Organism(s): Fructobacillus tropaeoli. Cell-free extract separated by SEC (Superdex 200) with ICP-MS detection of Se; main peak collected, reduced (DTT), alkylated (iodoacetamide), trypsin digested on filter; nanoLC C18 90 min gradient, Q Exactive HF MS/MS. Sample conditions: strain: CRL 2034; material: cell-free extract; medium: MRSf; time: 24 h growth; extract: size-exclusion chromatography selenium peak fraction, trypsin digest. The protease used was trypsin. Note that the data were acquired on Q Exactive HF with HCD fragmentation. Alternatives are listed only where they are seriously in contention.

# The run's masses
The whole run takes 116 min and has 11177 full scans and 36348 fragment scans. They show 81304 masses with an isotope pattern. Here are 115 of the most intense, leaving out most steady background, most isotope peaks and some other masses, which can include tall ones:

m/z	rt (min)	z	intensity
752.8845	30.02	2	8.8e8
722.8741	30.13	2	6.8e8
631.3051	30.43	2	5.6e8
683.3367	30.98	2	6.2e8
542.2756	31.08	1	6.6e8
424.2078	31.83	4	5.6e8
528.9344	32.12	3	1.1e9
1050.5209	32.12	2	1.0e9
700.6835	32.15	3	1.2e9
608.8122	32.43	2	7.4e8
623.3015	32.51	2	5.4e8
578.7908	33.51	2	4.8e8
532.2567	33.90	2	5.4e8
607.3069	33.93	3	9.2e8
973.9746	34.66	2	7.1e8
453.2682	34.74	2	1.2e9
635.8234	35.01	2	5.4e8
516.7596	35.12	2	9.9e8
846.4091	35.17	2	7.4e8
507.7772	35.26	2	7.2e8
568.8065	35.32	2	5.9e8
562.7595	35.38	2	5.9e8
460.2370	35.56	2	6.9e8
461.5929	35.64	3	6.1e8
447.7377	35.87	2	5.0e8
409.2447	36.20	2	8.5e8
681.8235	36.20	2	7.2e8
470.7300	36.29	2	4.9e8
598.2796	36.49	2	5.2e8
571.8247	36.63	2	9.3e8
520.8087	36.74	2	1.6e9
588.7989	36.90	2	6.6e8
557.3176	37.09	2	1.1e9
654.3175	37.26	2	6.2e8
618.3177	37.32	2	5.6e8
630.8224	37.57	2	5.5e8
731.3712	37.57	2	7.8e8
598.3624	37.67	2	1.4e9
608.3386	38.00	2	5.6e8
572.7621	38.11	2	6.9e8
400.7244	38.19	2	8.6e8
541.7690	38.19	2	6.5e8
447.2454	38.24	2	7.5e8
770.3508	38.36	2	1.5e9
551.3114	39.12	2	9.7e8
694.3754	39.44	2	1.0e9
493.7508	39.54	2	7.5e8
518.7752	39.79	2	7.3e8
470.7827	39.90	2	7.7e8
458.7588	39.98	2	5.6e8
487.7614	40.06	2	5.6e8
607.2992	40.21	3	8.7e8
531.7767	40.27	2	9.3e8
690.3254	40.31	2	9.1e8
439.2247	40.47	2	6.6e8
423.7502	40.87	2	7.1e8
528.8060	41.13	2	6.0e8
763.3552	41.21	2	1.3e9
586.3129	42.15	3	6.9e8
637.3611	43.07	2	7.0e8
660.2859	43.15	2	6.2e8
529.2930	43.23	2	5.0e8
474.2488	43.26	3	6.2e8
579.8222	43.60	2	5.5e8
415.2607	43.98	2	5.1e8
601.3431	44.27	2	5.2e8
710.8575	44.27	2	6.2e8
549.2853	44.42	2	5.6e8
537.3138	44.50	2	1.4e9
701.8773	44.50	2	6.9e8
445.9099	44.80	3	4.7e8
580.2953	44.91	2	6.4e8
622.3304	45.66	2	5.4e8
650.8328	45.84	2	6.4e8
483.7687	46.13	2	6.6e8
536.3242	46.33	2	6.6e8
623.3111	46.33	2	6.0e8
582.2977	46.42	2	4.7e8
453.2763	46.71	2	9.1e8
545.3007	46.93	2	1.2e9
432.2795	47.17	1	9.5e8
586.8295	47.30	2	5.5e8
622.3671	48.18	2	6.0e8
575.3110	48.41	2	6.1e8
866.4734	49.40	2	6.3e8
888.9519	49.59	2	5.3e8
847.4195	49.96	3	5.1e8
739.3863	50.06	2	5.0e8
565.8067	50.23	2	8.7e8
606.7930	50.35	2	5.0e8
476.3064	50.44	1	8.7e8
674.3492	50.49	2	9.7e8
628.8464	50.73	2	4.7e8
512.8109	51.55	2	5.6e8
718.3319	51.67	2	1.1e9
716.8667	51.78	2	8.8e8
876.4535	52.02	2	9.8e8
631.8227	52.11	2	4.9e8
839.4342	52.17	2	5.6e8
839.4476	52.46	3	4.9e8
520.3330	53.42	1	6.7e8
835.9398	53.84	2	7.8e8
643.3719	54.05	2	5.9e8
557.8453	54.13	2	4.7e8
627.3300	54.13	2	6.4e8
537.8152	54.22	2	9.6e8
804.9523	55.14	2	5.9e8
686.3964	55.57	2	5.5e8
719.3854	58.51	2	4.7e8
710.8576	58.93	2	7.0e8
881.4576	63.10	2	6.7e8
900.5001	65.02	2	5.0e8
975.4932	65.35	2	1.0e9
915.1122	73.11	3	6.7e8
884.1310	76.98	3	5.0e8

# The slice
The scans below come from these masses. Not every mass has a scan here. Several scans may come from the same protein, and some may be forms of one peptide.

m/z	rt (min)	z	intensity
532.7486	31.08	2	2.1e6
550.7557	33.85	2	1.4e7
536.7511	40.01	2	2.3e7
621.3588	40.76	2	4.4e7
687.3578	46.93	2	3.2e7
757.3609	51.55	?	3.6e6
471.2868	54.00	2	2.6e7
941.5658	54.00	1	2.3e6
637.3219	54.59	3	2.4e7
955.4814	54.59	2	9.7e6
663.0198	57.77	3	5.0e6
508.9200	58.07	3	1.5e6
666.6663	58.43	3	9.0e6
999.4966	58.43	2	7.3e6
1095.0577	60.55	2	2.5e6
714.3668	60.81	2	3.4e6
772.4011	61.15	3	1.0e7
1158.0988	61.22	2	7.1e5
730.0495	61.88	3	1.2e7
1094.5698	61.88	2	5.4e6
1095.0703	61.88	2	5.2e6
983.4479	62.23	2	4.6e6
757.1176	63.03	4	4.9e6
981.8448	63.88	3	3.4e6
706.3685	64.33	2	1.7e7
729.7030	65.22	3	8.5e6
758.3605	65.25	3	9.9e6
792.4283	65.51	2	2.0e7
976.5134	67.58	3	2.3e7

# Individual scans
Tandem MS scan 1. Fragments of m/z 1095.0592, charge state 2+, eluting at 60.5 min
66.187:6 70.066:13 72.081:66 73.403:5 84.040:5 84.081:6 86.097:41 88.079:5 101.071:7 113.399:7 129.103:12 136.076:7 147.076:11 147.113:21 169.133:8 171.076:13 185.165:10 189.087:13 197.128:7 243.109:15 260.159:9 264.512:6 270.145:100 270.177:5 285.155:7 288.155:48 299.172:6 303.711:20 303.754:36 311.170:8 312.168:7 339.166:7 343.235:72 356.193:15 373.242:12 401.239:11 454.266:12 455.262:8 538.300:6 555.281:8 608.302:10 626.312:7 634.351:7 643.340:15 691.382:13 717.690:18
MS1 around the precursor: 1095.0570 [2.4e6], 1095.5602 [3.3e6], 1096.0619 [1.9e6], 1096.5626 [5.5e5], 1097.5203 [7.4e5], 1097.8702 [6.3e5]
Peak assignments:
imm. P: 70.066
imm. V: 72.081
imm. K-NH3: 84.081
imm. L/I: 86.097
imm. Q: 101.071
y1-H2O: 129.103
imm. Y: 136.076
y1: 147.113
internal-PV-CO: 169.133
b2-H2O: 171.076
b2: 189.087
internal-PV: 197.128
internal-GNA: 243.109
a3: 260.159
b3-H2O: 270.145
internal-IGN: 285.155
b3: 288.155
internal-NAL: 299.172
y3: 343.235
internal-IGNA: 356.193
a4: 373.242
b4: 401.239
y4-NH3: 454.266
b6-NH3: 555.281
b7-NH3: 626.312
y5: 634.351
b7: 643.340
y6: 691.382
Plausible peptides:
1) STVIGNALANLAEEN[Deamidated]GYQPVK (leaning, 70%)
2) STVIGNALAN[Deamidated]LAEENGYQPVK (doubtful, 15%)
3) none of these (doubtful, 15%)

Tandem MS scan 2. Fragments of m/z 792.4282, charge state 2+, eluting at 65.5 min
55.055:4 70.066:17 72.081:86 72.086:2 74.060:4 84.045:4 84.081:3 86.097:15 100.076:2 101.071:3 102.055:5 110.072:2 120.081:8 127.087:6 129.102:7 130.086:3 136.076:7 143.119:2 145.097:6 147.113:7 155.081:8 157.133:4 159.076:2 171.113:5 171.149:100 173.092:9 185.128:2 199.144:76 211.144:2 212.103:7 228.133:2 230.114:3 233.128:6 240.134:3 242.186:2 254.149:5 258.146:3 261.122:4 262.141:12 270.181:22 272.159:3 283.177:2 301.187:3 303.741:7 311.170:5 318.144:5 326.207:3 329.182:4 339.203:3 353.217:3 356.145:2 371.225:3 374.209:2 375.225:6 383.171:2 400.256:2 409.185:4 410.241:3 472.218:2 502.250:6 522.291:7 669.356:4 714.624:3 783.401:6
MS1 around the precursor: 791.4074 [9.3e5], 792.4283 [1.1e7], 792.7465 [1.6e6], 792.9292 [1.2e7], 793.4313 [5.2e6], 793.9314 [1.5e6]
Peak assignments:
imm. P: 70.066
imm. V: 72.081
imm. T: 74.060
imm. K-NH3: 84.081
imm. L/I: 86.097
imm. F: 120.081
internal-GP-CO: 127.087
y1-H2O: 129.102
y1-NH3: 130.086
imm. Y: 136.076
internal-VA-CO: 143.119
internal-AT-CO: 145.097
y1: 147.113
internal-GP: 155.081
internal-TG: 159.076
internal-VA: 171.113
a2: 171.149
internal-AT: 173.092
b2: 199.144
internal-ATG-H2O: 212.103
internal-IN: 228.133
internal-ATG: 230.114
internal-PY-CO: 233.128
a3: 242.186
internal-VAT-H2O: 254.149
internal-PY: 261.122
y2: 262.141
b3: 270.181
internal-VAT: 272.159
internal-GPY: 318.144
internal-VATG: 329.182
b4-H2O: 353.217
b4: 371.225
internal-PYI: 374.209
y3: 375.225
internal-NFF: 409.185
b5-H2O: 410.241
y4: 522.291
y5: 669.356
y6: 783.401
Plausible peptides:
1) VVATGPYINFFLDK (confident, 99%)

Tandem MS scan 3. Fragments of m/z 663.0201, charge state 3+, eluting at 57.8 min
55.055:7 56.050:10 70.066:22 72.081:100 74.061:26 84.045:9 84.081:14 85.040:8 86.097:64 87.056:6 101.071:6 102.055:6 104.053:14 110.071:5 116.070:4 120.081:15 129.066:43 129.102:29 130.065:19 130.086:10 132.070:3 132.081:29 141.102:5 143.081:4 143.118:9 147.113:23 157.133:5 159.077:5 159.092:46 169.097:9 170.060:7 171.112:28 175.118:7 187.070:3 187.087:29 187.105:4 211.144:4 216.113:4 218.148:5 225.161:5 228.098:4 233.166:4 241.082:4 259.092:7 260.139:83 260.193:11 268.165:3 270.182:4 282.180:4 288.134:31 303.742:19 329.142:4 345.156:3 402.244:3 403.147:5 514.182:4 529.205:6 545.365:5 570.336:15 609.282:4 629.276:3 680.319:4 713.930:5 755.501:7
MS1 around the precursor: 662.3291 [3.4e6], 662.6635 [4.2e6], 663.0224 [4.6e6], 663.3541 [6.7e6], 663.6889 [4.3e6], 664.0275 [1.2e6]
Peak assignments:
imm. P: 70.066
imm. V: 72.081
y1^2: 74.061
imm. E-H2O: 84.045
imm. K-NH3: 84.081
imm. L/I: 86.097
imm. E: 102.055
y1-H2O: 129.102
y1-NH3: 130.086
y1: 147.113
internal-AD-CO: 159.077
imm. W: 159.092
internal-AD: 187.070
internal-PI: 211.144
internal-EE-H2O: 241.082
internal-EE: 259.092
a2: 260.139
internal-PIA: 282.180
b2: 288.134
b3: 345.156
internal-GSEE: 403.147
y5: 545.365
y7: 755.501
Plausible peptides:
1) TWGSEEEVKADPIATLLK (fairly confident, 90%)

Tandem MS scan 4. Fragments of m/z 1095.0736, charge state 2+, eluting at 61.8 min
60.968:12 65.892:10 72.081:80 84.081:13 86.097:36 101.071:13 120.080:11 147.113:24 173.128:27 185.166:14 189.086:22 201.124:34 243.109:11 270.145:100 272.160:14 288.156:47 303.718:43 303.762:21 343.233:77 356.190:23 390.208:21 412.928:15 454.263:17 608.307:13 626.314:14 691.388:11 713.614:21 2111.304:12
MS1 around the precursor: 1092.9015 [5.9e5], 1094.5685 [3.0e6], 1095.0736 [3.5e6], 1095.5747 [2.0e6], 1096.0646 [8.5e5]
Peak assignments:
imm. V: 72.081
imm. K-NH3: 84.081
imm. L/I: 86.097
imm. Q: 101.071
y1: 147.113
internal-TV-CO: 173.128
b2: 189.086
internal-TV: 201.124
internal-GNA: 243.109
b3-H2O: 270.145
b3: 288.156
y3: 343.233
internal-IGNA: 356.190
y4-NH3: 454.263
b7-NH3: 626.314
Plausible peptides:
1) STVIGNALANLAEENGYQPVK selected as M+1 (leaning, 80%)
2) STVIGNALANLAEEN[Deamidated]GYQPVK (doubtful, 5%)
3) none of these (doubtful, 15%)
The 1 Da shift has two readings: isotope or deamidation.

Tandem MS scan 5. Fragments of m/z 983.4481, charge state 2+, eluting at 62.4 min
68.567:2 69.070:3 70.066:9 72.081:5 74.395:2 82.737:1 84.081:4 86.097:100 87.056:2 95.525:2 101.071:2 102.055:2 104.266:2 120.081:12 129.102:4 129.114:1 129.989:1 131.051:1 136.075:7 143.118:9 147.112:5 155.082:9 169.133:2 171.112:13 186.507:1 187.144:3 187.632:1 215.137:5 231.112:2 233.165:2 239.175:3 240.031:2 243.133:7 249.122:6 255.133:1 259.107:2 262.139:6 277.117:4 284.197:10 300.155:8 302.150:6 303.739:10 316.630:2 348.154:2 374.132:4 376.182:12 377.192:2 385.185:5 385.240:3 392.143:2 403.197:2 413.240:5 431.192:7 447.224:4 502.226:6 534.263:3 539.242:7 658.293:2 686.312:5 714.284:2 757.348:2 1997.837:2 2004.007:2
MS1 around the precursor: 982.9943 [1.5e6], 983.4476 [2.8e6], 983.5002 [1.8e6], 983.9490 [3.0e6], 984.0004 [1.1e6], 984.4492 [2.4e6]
Peak assignments:
imm. K-NH3: 84.081
imm. L/I: 86.097
imm. N: 87.056
imm. E: 102.055
imm. F: 120.081
y1-H2O: 129.102
imm. Y: 136.075
a2: 143.118
y1: 147.112
b2: 171.112
internal-IE-CO: 215.137
internal-IE: 243.133
internal-EF-CO: 249.122
internal-EF-H2O: 259.107
y2: 262.139
internal-EF: 277.117
b3: 284.197
internal-GIE: 300.155
internal-EAF: 348.154
internal-EFD-H2O: 374.132
y3: 376.182
a4: 385.240
internal-EFD: 392.143
b4: 413.240
internal-GIEF: 447.224
y4: 539.242
y5: 686.312
y6: 757.348
Plausible peptides:
1) LGIEFDSFNGEAFYNDK (confident, 99%)

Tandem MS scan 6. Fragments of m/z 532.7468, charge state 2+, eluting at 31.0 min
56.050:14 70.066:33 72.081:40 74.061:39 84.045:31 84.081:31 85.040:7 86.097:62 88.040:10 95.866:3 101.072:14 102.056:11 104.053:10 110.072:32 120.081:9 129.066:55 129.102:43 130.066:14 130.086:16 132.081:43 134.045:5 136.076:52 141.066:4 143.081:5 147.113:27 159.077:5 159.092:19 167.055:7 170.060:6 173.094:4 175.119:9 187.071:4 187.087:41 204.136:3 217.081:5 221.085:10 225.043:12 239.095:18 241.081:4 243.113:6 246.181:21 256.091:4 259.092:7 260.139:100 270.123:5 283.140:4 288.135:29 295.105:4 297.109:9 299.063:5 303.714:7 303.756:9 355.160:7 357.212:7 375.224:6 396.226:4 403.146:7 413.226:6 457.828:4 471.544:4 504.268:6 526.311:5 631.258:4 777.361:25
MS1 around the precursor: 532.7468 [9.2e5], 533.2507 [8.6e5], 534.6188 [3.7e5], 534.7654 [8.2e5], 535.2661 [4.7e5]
Peak assignments:
imm. V: 72.081
a1: 74.061
imm. E-H2O: 84.045
imm. K-NH3: 84.081
imm. E: 102.056
y1-H2O: 129.102
y1-NH3: 130.086
y1: 147.113
imm. W: 159.092
y2: 246.181
a2: 260.139
b2-H2O: 270.123
b2: 288.135
y3-H2O: 357.212
y3: 375.224
internal-GSEE: 403.146
y4: 504.268
y7: 777.361
Plausible peptides:
1) TWGSEEEVK (confident, 99%)

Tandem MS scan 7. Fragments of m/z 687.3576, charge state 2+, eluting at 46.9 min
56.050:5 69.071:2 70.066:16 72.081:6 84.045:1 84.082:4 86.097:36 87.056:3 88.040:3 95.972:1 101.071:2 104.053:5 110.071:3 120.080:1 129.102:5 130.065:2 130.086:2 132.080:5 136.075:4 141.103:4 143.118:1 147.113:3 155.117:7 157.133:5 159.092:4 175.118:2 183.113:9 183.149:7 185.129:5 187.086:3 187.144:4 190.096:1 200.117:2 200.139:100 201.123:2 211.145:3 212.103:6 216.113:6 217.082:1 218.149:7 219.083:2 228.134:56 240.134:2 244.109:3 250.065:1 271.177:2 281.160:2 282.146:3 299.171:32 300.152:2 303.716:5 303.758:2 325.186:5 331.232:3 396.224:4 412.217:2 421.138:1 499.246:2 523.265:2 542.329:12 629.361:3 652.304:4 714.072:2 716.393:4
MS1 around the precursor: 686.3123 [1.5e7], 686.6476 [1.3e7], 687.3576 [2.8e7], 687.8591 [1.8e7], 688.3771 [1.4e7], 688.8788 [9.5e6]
Peak assignments:
imm. P: 70.066
imm. K-NH3: 84.082
imm. L/I: 86.097
a1: 87.056
imm. D: 88.040
imm. M: 104.053
y1-H2O: 129.102
y1-NH3: 130.086
y1: 147.113
internal-IA-CO: 157.133
internal-IA: 185.129
a2: 200.139
y2-NH3: 201.123
internal-PN: 212.103
y2: 218.149
b2: 228.134
a3: 271.177
b3-H2O: 281.160
b3-NH3: 282.146
b3: 299.171
internal-ALD: 300.152
internal-PNI: 325.186
y3: 331.232
internal-PNIA: 396.224
internal-SPNI: 412.217
internal-DMSS: 421.138
y5: 542.329
y6: 629.361
y7: 716.393
Plausible peptides:
1) NIALDMSSPNIAK (confident, 99%)

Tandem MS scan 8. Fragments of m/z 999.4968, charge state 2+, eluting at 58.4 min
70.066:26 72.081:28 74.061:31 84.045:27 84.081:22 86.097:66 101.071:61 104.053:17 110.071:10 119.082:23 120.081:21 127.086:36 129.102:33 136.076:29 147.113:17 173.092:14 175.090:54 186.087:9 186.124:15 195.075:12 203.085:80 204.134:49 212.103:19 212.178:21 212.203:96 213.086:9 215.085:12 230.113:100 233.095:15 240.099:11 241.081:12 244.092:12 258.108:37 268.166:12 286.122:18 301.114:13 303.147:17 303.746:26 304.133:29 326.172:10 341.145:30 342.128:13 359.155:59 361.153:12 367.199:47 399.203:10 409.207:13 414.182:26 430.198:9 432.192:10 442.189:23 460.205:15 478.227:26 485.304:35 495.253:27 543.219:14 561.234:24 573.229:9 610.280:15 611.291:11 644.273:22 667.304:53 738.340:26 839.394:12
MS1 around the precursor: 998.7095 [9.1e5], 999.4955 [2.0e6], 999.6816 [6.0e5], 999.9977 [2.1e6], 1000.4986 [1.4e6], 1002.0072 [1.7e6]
Peak assignments:
imm. V: 72.081
imm. T: 74.061
imm. E-H2O: 84.045
imm. K-NH3: 84.081
imm. L/I: 86.097
imm. Q: 101.071
imm. M: 104.053
y1-H2O: 129.102
imm. Y: 136.076
y1: 147.113
internal-TA: 173.092
a2: 175.090
y2-H2O: 186.124
b2: 203.085
y2: 204.134
internal-TQ-H2O: 212.103
internal-MT-H2O: 215.085
internal-TQ: 230.113
internal-MT: 233.095
internal-QE-H2O: 240.099
internal-DQ: 244.092
internal-QE: 258.108
b3-H2O: 286.122
internal-GDQ: 301.114
b3: 304.133
internal-TQE-H2O: 341.145
internal-TQE: 359.155
internal-MTQ: 361.153
y3: 367.199
b4-H2O: 414.182
b4: 432.192
internal-TQET: 460.205
y4-NH3: 478.227
y4: 495.253
b5-H2O: 543.219
b5: 561.234
y5: 610.280
b6-H2O: 644.273
y6: 667.304
y7: 738.340
y8: 839.394
Plausible peptides:
1) AMTQETLTAVLTAGDQYGK (confident, 99%)

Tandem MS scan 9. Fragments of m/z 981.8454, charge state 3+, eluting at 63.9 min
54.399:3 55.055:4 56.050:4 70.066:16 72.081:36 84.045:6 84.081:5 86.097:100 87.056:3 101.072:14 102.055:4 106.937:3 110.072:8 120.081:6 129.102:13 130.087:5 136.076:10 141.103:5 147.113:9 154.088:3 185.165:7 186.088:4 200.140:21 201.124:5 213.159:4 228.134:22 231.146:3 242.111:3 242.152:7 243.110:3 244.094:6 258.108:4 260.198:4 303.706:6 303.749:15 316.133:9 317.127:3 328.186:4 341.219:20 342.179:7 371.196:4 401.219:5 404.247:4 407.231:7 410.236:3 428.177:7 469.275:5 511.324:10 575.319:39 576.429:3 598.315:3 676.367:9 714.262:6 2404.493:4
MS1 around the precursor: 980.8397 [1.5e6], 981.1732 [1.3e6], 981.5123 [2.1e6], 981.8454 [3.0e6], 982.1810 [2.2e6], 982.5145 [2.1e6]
Peak assignments:
imm. P: 70.066
imm. V: 72.081
imm. E-H2O: 84.045
imm. K-NH3: 84.081
imm. L/I: 86.097
a1: 87.056
imm. Q: 101.072
imm. E: 102.055
y1-H2O: 129.102
y1-NH3: 130.087
y1: 147.113
internal-IV-CO: 185.165
internal-QG: 186.088
a2: 200.140
internal-LS: 201.124
internal-IV: 213.159
b2: 228.134
internal-NE: 244.094
internal-QE: 258.108
y2: 260.198
internal-PAM[Oxidation]: 316.133
internal-IVD: 328.186
b3: 341.219
y3: 407.231
b4: 469.275
y5-CH4SO: 511.324
y5: 575.319
b5: 598.315
y6: 676.367
Plausible peptides:
1) NLLQESQGAQIVDLSSINENLTPAM[Oxidation]IK selected as M+1 (fairly confident, 90%)

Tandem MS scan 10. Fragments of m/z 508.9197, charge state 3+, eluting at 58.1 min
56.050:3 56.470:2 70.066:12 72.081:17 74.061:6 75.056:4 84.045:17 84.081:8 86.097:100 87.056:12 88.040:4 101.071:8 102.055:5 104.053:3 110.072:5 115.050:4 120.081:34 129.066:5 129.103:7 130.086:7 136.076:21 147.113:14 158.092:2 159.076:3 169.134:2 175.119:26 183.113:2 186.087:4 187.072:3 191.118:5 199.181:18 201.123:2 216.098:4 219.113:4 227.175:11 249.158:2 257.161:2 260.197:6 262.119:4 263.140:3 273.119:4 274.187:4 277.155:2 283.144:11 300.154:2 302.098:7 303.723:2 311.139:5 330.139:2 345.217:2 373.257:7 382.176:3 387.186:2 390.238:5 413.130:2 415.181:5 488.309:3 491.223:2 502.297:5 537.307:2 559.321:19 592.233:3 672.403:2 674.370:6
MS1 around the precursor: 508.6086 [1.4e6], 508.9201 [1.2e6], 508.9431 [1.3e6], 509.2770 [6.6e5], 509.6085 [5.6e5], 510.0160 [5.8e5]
Peak assignments:
imm. V: 72.081
a1: 74.061
imm. E-H2O: 84.045
imm. L/I: 86.097
imm. N: 87.056
imm. D: 88.040
imm. E: 102.055
imm. F: 120.081
y1-NH3: 158.092
internal-GE-CO: 159.076
y1: 175.119
internal-GE: 187.072
b2: 216.098
y2-NH3: 257.161
internal-NF: 262.119
y2: 274.187
internal-LGE: 300.154
b3: 330.139
y3: 373.257
y4: 502.297
y5: 559.321
b5: 592.233
y6: 672.403
Plausible peptides:
1) TNNFDFNLGEVVR (confident, 99%)

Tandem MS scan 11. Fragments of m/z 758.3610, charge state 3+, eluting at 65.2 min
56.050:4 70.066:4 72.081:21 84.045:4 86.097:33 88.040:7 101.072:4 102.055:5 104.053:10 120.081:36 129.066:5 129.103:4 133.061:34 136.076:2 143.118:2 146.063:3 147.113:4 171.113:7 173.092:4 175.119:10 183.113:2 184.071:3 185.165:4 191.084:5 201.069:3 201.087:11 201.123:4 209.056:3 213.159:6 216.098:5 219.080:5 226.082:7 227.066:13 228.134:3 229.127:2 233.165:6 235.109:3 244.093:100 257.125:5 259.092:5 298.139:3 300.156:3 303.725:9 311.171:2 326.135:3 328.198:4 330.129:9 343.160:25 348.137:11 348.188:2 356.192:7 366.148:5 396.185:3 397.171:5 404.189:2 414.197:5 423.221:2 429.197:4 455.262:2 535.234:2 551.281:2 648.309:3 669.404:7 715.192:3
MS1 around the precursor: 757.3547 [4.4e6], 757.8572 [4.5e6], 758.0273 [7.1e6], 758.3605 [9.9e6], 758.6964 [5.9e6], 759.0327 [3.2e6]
Peak assignments:
imm. V: 72.081
imm. E-H2O: 84.045
imm. L/I: 86.097
a1: 88.040
imm. Q: 101.072
imm. E: 102.055
imm. M: 104.053
imm. F: 120.081
internal-GA: 129.066
internal-VA-CO: 143.118
internal-VA: 171.113
internal-AE-CO: 173.092
y1: 175.119
internal-AE: 201.087
a2: 216.098
b2-H2O: 226.082
b2-NH3: 227.066
internal-QV: 228.134
b2: 244.093
internal-GAGA: 257.125
internal-EE: 259.092
internal-VAE: 300.156
b3-NH3: 326.135
internal-AEE: 330.129
b3: 343.160
b4-H2O: 396.185
b4-NH3: 397.171
y3: 404.189
b4: 414.197
internal-VAEE: 429.197
y4: 535.234
y5: 648.309
Plausible peptides:
1) DQVAEEVGAGAVVFHDLMNDR selected as M+1 (fairly confident, 85%)
2) none of these (doubtful, 15%)

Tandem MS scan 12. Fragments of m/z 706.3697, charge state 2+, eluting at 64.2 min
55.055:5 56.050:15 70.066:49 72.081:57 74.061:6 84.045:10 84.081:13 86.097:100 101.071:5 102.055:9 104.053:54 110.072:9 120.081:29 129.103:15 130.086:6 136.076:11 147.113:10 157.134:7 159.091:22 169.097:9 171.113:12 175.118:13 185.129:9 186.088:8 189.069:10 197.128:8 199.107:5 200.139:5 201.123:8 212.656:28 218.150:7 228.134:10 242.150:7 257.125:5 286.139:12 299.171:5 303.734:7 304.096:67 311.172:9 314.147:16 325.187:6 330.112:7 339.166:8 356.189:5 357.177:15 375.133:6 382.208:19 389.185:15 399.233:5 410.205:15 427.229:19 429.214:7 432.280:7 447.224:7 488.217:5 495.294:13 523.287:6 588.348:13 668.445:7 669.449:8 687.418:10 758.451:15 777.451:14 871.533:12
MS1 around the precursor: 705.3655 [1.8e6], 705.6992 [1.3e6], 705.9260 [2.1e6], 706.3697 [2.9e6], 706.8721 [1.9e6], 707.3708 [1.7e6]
Peak assignments:
imm. P: 70.066
imm. T: 74.061
imm. K-NH3: 84.081
imm. L/I: 86.097
imm. M: 104.053
imm. F: 120.081
y1-H2O: 129.103
y1-NH3: 130.086
y1: 147.113
b2: 189.069
y2-H2O: 200.139
y2-NH3: 201.123
y2: 218.150
internal-GDL: 286.139
b3: 304.096
internal-GDLA: 357.177
y4: 432.280
internal-DLAF: 447.224
b5: 488.217
y7: 777.451
Plausible peptides:
1) MGDLAFPTFTLAK (confident, 99%)

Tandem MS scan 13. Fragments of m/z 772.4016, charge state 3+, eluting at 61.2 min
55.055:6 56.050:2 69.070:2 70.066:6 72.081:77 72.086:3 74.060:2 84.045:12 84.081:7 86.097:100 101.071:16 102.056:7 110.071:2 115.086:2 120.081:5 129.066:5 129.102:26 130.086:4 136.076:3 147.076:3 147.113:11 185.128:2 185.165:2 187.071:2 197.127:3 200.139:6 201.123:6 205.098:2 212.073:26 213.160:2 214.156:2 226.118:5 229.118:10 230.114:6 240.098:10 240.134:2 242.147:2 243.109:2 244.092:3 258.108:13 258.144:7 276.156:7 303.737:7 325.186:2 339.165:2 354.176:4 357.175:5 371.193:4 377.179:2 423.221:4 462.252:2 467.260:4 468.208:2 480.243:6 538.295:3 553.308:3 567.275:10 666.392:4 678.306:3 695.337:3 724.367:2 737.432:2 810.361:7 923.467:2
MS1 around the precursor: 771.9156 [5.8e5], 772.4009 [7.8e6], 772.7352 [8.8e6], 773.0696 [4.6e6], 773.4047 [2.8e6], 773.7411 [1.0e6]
Peak assignments:
imm. P: 70.066
imm. V: 72.081
y1^2: 74.060
imm. E-H2O: 84.045
imm. K-NH3: 84.081
imm. L/I: 86.097
imm. Q: 101.071
imm. E: 102.056
imm. F: 120.081
y1-H2O: 129.102
y1-NH3: 130.086
y1: 147.113
internal-IA: 185.128
internal-LV-CO: 185.165
internal-AD: 187.071
b2: 200.139
internal-DL-CO: 201.123
internal-GF: 205.098
internal-LV: 213.160
internal-QI-CO: 214.156
internal-PQ: 226.118
internal-DL: 229.118
internal-EQ-CO: 230.114
internal-EQ-H2O: 240.098
internal-QI: 242.147
internal-DQ: 244.092
internal-EQ: 258.108
y2-H2O: 258.144
y2: 276.156
b6-NH3^2: 325.186
y6-H2O^2: 339.165
internal-PQQ: 354.176
internal-VEQ: 357.175
internal-EQI: 371.193
y3: 423.221
b9^2: 462.252
internal-PQQI: 467.260
y4: 480.243
internal-PQQIA: 538.295
b5: 553.308
y5: 567.275
b6: 666.392
y6-NH3: 678.306
y6: 695.337
b7: 737.432
y7: 810.361
Plausible peptides:
1) KAPQQIAADLVEQIDQSGFEK (confident, 99%)

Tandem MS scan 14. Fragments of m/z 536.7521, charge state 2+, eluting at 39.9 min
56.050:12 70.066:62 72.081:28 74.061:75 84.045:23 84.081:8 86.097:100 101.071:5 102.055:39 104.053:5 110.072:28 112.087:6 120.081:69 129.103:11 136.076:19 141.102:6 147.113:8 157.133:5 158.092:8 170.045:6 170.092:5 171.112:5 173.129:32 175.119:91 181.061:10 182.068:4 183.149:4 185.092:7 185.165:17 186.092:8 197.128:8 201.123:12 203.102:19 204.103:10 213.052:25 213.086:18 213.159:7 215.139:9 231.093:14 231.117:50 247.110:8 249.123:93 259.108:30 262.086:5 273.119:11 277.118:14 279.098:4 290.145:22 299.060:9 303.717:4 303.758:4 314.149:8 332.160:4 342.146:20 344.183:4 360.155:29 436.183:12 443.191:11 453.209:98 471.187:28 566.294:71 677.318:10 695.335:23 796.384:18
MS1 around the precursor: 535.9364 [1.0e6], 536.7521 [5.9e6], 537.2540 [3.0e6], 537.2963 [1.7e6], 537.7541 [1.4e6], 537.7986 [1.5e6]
Peak assignments:
imm. T: 74.061
imm. E-H2O: 84.045
imm. L/I: 86.097
a1: 102.055
imm. R-NH3: 112.087
imm. F: 120.081
imm. Y: 136.076
y1-NH3: 158.092
y1: 175.119
a2: 249.123
b2-H2O: 259.108
y2-NH3: 273.119
b2: 277.118
internal-YD: 279.098
y2: 290.145
internal-TEI: 344.183
b3-H2O: 360.155
y3-NH3: 436.183
y3: 453.209
y4: 566.294
y5: 695.335
y6: 796.384
Plausible peptides:
1) EFTEIYDR (confident, 99%)

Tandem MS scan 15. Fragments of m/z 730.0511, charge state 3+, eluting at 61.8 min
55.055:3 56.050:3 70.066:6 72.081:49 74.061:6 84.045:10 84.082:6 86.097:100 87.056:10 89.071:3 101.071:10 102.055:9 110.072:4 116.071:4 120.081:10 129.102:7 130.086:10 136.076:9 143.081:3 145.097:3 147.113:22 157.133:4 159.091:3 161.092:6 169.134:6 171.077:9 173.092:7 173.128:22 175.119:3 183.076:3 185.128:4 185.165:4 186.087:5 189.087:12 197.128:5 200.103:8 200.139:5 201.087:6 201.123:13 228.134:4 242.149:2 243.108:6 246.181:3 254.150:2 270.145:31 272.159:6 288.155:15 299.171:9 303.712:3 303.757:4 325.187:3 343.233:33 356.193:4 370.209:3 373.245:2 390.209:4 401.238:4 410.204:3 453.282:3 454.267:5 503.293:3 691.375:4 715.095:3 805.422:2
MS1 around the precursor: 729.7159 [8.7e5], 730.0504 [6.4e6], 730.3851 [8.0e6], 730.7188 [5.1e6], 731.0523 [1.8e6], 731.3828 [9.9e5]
Peak assignments:
imm. P: 70.066
imm. V: 72.081
y1^2: 74.061
imm. E-H2O: 84.045
imm. K-NH3: 84.082
imm. L/I: 86.097
imm. N: 87.056
imm. Q: 101.071
imm. E: 102.055
y1-H2O: 129.102
y1-NH3: 130.086
imm. Y: 136.076
y1: 147.113
internal-AL-CO: 157.133
a2: 161.092
internal-PV-CO: 169.134
b2-H2O: 171.077
internal-AE-CO: 173.092
internal-TV-CO: 173.128
internal-AE-H2O: 183.076
internal-AL: 185.128
internal-NA: 186.087
b2: 189.087
internal-PV: 197.128
internal-NL-CO: 200.139
internal-AE: 201.087
internal-TV: 201.123
internal-NL: 228.134
internal-GNA: 243.108
y2: 246.181
b3-H2O: 270.145
b3: 288.155
internal-NAL: 299.171
internal-QPV: 325.187
y3: 343.233
internal-IGNA: 356.193
internal-NALA: 370.209
a4: 373.245
b4: 401.238
y4-H2O: 453.282
y4-NH3: 454.267
y6: 691.375
y7: 805.422
Plausible peptides:
1) STVIGNALANLAEENGYQPVK (fairly confident, 90%)

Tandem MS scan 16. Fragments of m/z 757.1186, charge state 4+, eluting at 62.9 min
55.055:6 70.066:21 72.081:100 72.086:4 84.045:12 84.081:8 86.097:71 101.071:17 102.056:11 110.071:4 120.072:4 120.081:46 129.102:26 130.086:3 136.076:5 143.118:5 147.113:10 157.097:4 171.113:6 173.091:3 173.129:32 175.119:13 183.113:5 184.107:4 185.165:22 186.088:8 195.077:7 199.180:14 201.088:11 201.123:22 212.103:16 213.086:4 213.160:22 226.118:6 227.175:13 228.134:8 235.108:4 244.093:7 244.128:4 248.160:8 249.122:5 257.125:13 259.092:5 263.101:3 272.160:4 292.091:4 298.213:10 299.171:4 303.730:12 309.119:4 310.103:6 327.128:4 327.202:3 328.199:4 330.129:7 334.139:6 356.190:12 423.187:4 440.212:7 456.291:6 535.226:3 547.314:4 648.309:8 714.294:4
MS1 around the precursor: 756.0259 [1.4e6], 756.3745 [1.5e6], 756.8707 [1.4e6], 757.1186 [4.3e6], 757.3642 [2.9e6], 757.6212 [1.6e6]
Peak assignments:
imm. P: 70.066
imm. V: 72.081
imm. E-H2O: 84.045
imm. K-NH3: 84.081
imm. L/I: 86.097
imm. Q: 101.071
imm. E: 102.056
imm. H: 110.071
imm. F: 120.081
internal-VG-CO: 129.102
internal-VA-CO: 143.118
internal-VG: 157.097
internal-VA: 171.113
internal-AE-CO: 173.091
y1: 175.119
a2: 184.107
internal-AN: 186.088
b2-NH3: 195.077
internal-AE: 201.088
b2: 212.103
internal-PD: 213.086
internal-QV: 228.134
internal-DQ: 244.093
internal-KD: 244.128
internal-GAGA: 257.125
internal-EE: 259.092
internal-LAN: 299.171
b3-H2O: 309.119
b3-NH3: 310.103
b3: 327.128
internal-GAVV: 327.202
internal-AEE: 330.129
b4-NH3: 423.187
b4: 440.212
y4: 535.226
y5: 648.309
Plausible peptides:
1) NPDLANKDQVAEEVGAGAVVFHDLMNDR selected as M+1 (tentative, 60%)
2) none of these (tentative, 40%)

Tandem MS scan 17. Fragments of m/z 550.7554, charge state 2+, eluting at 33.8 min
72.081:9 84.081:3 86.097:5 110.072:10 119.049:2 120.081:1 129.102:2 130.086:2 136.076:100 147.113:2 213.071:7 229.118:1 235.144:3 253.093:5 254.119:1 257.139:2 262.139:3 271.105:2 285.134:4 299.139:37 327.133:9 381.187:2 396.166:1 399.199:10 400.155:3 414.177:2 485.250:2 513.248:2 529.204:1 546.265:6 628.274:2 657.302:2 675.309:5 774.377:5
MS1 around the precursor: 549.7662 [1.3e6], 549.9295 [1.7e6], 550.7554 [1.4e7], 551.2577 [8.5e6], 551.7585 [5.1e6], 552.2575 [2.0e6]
Peak assignments:
imm. V: 72.081
imm. K-NH3: 84.081
imm. H: 110.072
imm. F: 120.081
y1-H2O: 129.102
y1-NH3: 130.086
imm. Y: 136.076
y1: 147.113
internal-VE: 229.118
internal-HD: 253.093
internal-FH-CO: 257.139
y2: 262.139
internal-FH: 285.134
a2: 299.139
b2: 327.133
y3-H2O: 381.187
internal-EFH-H2O: 396.166
y3: 399.199
internal-EFH: 414.177
internal-VEFH: 513.248
internal-EFHD: 529.204
y4: 546.265
y5-H2O: 657.302
y5: 675.309
y6: 774.377
Plausible peptides:
1) YYVEFHDK (confident, 99%)

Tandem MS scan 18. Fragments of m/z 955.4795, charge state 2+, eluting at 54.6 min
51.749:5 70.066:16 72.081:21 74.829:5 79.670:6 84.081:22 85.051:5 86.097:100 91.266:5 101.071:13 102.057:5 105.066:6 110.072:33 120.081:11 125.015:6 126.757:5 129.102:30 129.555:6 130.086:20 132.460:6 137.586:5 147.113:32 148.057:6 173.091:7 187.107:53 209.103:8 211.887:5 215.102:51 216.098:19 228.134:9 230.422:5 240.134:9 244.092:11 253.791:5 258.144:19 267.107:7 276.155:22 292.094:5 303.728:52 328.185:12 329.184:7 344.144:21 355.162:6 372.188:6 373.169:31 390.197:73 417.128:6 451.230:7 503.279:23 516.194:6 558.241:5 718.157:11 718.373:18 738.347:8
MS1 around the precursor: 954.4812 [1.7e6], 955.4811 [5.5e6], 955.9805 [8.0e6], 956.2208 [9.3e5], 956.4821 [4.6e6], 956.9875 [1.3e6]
Peak assignments:
imm. V: 72.081
imm. K-NH3: 84.081
imm. L/I: 86.097
imm. Q: 101.071
imm. H: 110.072
y1-H2O: 129.102
y1-NH3: 130.086
y1: 147.113
a2: 187.107
internal-AH: 209.103
b2: 215.102
internal-SQ: 216.098
internal-IN: 228.134
internal-NE: 244.092
y2-H2O: 258.144
internal-HE: 267.107
y2: 276.155
b3: 328.185
internal-LSQ: 329.184
internal-LDD: 344.144
y3-H2O: 372.188
y3-NH3: 373.169
y3: 390.197
internal-AHEL: 451.230
y4: 503.279
b5: 558.241
y6: 718.373
Plausible peptides:
1) DVLDDAHELALSQINEK (confident, 99%)

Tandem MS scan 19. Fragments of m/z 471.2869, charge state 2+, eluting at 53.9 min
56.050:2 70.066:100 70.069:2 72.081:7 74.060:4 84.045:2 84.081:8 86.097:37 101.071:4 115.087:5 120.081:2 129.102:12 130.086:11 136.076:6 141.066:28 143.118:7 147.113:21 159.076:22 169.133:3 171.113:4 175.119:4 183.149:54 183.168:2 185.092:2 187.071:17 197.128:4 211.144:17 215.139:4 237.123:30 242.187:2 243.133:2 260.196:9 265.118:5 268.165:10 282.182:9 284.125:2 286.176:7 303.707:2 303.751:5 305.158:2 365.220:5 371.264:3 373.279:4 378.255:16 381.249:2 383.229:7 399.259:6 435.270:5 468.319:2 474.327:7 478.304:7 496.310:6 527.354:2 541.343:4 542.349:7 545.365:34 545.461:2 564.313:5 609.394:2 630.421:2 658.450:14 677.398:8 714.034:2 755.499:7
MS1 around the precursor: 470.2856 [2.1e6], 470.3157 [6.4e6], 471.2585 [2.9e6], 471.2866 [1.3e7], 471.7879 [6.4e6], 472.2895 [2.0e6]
Compared with scan 3, this peptide measures about 1045.48 Da lighter. The peaks in common include that scan's y1, y5 and y7.
Peak assignments:
imm. P: 70.066
imm. T: 74.060
imm. K-NH3: 84.081
imm. L/I: 86.097
y1-H2O: 129.102
y1-NH3: 130.086
y1: 147.113
a2: 159.076
internal-PI-CO: 183.149
b2: 187.071
internal-TL-H2O: 197.128
internal-PI: 211.144
internal-TL: 215.139
y2-H2O: 242.187
y2: 260.196
internal-IAT-H2O: 268.165
internal-PIA: 282.182
b3: 284.125
internal-IAT: 286.176
y3: 373.279
y7^2: 378.255
internal-PIAT: 383.229
internal-IATL: 399.259
y4: 474.327
internal-PIATL: 496.310
y5-H2O: 527.354
y5: 545.365
internal-PIATLL: 609.394
y6: 658.450
y7: 755.499
Plausible peptides:
1) ADPIATLLK (confident, 99%)

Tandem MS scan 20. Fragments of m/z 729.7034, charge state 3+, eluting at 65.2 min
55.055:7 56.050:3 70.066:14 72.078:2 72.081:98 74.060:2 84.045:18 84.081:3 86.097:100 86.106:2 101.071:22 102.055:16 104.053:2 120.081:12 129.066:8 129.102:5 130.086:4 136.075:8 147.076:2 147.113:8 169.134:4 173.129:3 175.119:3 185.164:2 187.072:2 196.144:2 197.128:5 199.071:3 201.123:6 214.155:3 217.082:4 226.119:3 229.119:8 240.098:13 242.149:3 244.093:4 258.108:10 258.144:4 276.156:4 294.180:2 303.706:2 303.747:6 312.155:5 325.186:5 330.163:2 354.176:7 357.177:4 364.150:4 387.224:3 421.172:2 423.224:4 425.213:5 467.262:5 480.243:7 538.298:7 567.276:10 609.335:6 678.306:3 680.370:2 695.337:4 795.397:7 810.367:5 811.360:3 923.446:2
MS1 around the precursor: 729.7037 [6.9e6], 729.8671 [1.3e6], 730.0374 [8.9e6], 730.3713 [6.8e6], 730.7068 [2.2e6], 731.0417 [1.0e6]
Relative to scan 13, the neutral mass is about 128.09 Da lighter. Shared peaks include scan 13's y1, y1^2, y2, y3, y4, y5, y6 and y7. Shifted by that mass: scan 13's b5 to 425.213 (b4 here), b6 to 538.298 (b5 here), b7 to 609.335 (b6 here).
Peak assignments:
imm. P: 70.066
imm. V: 72.081
y1^2: 74.060
imm. E-H2O: 84.045
imm. K-NH3: 84.081
imm. L/I: 86.097
imm. Q: 101.071
imm. E: 102.055
imm. F: 120.081
y1-H2O: 129.102
y1-NH3: 130.086
y1: 147.113
internal-AD: 187.072
internal-DL-CO: 201.123
internal-QI-CO: 214.155
internal-PQ: 226.119
internal-DL: 229.119
internal-EQ-H2O: 240.098
internal-QI: 242.149
internal-DQ: 244.093
internal-EQ: 258.108
y2-H2O: 258.144
y2: 276.156
internal-PQQ: 354.176
internal-VEQ: 357.177
internal-SGFE: 421.172
y3: 423.224
b4: 425.213
internal-PQQI: 467.262
y4: 480.243
b5: 538.298
y5: 567.276
b6: 609.335
y6-NH3: 678.306
b7: 680.370
y6: 695.337
b8: 795.397
y7: 810.367
y8: 923.446
Plausible peptides:
1) APQQIAADLVEQIDQSGFEK (confident, 99%)

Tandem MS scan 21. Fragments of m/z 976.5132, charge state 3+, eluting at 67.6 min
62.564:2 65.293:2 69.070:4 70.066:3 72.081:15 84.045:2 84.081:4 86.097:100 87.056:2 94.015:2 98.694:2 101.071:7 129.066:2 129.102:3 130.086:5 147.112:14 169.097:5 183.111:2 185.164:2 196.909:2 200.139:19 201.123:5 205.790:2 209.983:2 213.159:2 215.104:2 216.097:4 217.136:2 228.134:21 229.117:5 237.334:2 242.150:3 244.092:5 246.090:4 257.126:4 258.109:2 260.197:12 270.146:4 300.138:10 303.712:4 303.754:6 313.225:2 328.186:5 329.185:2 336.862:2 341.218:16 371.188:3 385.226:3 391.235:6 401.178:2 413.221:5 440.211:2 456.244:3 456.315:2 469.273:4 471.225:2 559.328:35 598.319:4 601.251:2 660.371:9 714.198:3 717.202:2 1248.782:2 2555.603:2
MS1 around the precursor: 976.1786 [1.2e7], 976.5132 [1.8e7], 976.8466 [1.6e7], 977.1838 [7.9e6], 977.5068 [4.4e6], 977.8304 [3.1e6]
Peak assignments:
imm. P: 70.066
imm. V: 72.081
imm. E-H2O: 84.045
imm. K-NH3: 84.081
imm. L/I: 86.097
a1: 87.056
imm. Q: 101.071
internal-GA: 129.066
y1-H2O: 129.102
y1-NH3: 130.086
y1: 147.112
internal-PA: 169.097
internal-LS-H2O: 183.111
internal-IV-CO: 185.164
a2: 200.139
internal-LS: 201.123
internal-IV: 213.159
internal-VD: 215.104
internal-SQ: 216.097
b2: 228.134
internal-DL: 229.117
internal-LQ: 242.150
internal-NE: 244.092
internal-QGA: 257.126
internal-QE: 258.109
y2: 260.197
internal-TPA: 270.146
internal-PAM: 300.138
a3: 313.225
internal-IVD: 328.186
b3: 341.218
y3: 391.235
internal-PAMI: 413.221
internal-QIVD: 456.244
b4: 469.273
y5: 559.328
b5: 598.319
y6: 660.371
Plausible peptides:
1) NLLQESQGAQIVDLSSINENLTPAMIK selected as M+1 (fairly confident, 90%)

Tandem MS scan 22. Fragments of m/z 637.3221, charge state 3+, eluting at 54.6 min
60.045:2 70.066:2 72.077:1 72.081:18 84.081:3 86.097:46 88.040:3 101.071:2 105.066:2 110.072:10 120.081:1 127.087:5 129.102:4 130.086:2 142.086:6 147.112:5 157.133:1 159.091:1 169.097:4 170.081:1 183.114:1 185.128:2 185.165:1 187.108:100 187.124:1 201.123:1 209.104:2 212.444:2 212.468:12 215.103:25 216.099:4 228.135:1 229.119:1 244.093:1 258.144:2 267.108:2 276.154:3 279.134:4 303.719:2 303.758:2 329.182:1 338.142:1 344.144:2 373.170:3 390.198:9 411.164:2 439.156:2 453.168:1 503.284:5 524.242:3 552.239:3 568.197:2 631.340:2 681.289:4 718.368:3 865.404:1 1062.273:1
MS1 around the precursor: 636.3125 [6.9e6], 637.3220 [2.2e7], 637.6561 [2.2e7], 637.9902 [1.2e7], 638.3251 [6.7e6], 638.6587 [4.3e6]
Same neutral mass as scan 18, at another charge and at about the same time. The peaks in common include scan 18's b2, y1, y2, y3, y4 and y6.
Peak assignments:
imm. S: 60.045
imm. V: 72.081
imm. K-NH3: 84.081
imm. L/I: 86.097
a1: 88.040
imm. Q: 101.071
imm. H: 110.072
y1-H2O: 129.102
y1-NH3: 130.086
y1: 147.112
internal-LA-CO: 157.133
internal-LS-H2O: 183.114
internal-LA: 185.128
a2: 187.108
internal-LS: 201.123
internal-AH: 209.104
b2: 215.103
internal-SQ: 216.099
internal-IN: 228.135
internal-LD: 229.119
internal-NE: 244.093
y2-H2O: 258.144
internal-HE: 267.108
y2: 276.154
internal-LSQ: 329.182
internal-LDD: 344.144
y3-NH3: 373.170
y3: 390.198
internal-DDAH: 439.156
internal-DAHE: 453.168
y4: 503.284
y5: 631.340
y6: 718.368
Plausible peptides:
1) DVLDDAHELALSQINEK (fairly confident, 90%)

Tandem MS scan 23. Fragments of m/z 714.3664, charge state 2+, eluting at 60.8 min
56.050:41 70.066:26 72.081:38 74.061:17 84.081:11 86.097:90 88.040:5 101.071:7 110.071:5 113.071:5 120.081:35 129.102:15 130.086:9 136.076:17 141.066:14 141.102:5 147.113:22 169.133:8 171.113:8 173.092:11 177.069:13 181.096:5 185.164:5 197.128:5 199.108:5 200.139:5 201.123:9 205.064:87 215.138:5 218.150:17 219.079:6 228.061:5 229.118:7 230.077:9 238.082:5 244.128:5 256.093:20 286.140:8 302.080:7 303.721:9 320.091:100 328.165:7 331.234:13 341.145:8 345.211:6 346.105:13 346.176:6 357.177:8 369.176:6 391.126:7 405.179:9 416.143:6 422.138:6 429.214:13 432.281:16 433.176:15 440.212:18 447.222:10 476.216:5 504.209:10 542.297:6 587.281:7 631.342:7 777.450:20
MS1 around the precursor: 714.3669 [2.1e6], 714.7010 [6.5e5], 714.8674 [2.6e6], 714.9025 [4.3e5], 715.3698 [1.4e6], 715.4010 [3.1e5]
Compared with scan 12, this peptide measures about 15.99 Da heavier. The peaks in common include that scan's y1, y2, y4 and y7. Moved by the same mass: that scan's b2 to 205.064, b3 to 320.091, b5 to 504.209.
Peak assignments:
imm. P: 70.066
imm. T: 74.061
imm. K-NH3: 84.081
imm. L/I: 86.097
imm. D: 88.040
imm. F: 120.081
y1-H2O: 129.102
y1-NH3: 130.086
b2-CH4SO: 141.066
y1: 147.113
internal-PT-CO: 171.113
a2: 177.069
internal-PT-H2O: 181.096
internal-TL-H2O: 197.128
internal-PT: 199.108
y2-H2O: 200.139
y2-NH3: 201.123
b2: 205.064
internal-TL: 215.138
y2: 218.150
internal-DL: 229.118
b3-CH4SO: 256.093
internal-GDL: 286.140
b3-H2O: 302.080
b3: 320.091
internal-FPT-H2O: 328.165
y3: 331.234
internal-FPT: 346.176
internal-GDLA: 357.177
b4-CH4SO: 369.176
a4: 405.179
y4: 432.281
b4: 433.176
b5-CH4SO: 440.212
internal-DLAF: 447.222
a5: 476.216
b5: 504.209
b6-CH4SO: 587.281
internal-PTFTLA: 631.342
y7: 777.450
Plausible peptides:
1) M[Oxidation]GDLAFPTFTLAK (confident, 99%)

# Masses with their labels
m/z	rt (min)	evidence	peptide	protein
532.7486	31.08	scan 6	TWGSEEEVK	argS
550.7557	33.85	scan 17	YYVEFHDK	argS
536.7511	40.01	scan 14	EFTEIYDR	argS
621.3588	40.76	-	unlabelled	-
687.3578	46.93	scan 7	NIALDMSSPNIAK	argS
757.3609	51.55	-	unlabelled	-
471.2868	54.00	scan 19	ADPIATLLK	argS
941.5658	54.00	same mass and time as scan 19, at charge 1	ADPIATLLK	argS
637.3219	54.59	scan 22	DVLDDAHELALSQINEK	argS
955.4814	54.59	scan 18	DVLDDAHELALSQINEK	argS
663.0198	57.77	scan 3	TWGSEEEVKADPIATLLK	argS
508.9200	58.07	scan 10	TNNFDFNLGEVVR	argS
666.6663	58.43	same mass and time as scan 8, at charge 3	AMTQETLTAVLTAGDQYGK	argS
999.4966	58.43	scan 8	AMTQETLTAVLTAGDQYGK	argS
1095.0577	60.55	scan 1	STVIGNALANLAEEN[Deamidated]GYQPVK (uncertain)	argS
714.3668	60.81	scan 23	M[Oxidation]GDLAFPTFTLAK	argS
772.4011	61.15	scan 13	KAPQQIAADLVEQIDQSGFEK	argS
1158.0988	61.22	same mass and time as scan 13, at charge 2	KAPQQIAADLVEQIDQSGFEK	argS
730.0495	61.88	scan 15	STVIGNALANLAEENGYQPVK	argS
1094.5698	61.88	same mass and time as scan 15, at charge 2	STVIGNALANLAEENGYQPVK	argS
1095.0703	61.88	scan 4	STVIGNALANLAEENGYQPVK selected as M+1 (uncertain)	argS
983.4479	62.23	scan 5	LGIEFDSFNGEAFYNDK	argS
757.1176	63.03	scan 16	NPDLANKDQVAEEVGAGAVVFHDLMNDR selected as M+1 (uncertain)	a variant or close relative of argS, if the peptide is right
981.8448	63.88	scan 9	NLLQESQGAQIVDLSSINENLTPAM[Oxidation]IK selected as M+1	argS
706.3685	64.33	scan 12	MGDLAFPTFTLAK	argS
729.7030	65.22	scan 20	APQQIAADLVEQIDQSGFEK	argS
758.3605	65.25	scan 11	DQVAEEVGAGAVVFHDLMNDR selected as M+1	a variant or close relative of argS
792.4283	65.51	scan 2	VVATGPYINFFLDK	argS
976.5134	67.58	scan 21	NLLQESQGAQIVDLSSINENLTPAMIK selected as M+1	argS

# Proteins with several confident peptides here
- Scans 1, 2, 3, 4, 5, 6, 7, 8, 9, 10, 11, 12, 13, 14, 15, 17, 18, 19, 20, 21, 22 and 23: 17 peptides of Arginine--tRNA ligase (argS, A0ABM9MSD0) or of its close relatives. Scan 16 may belong here too.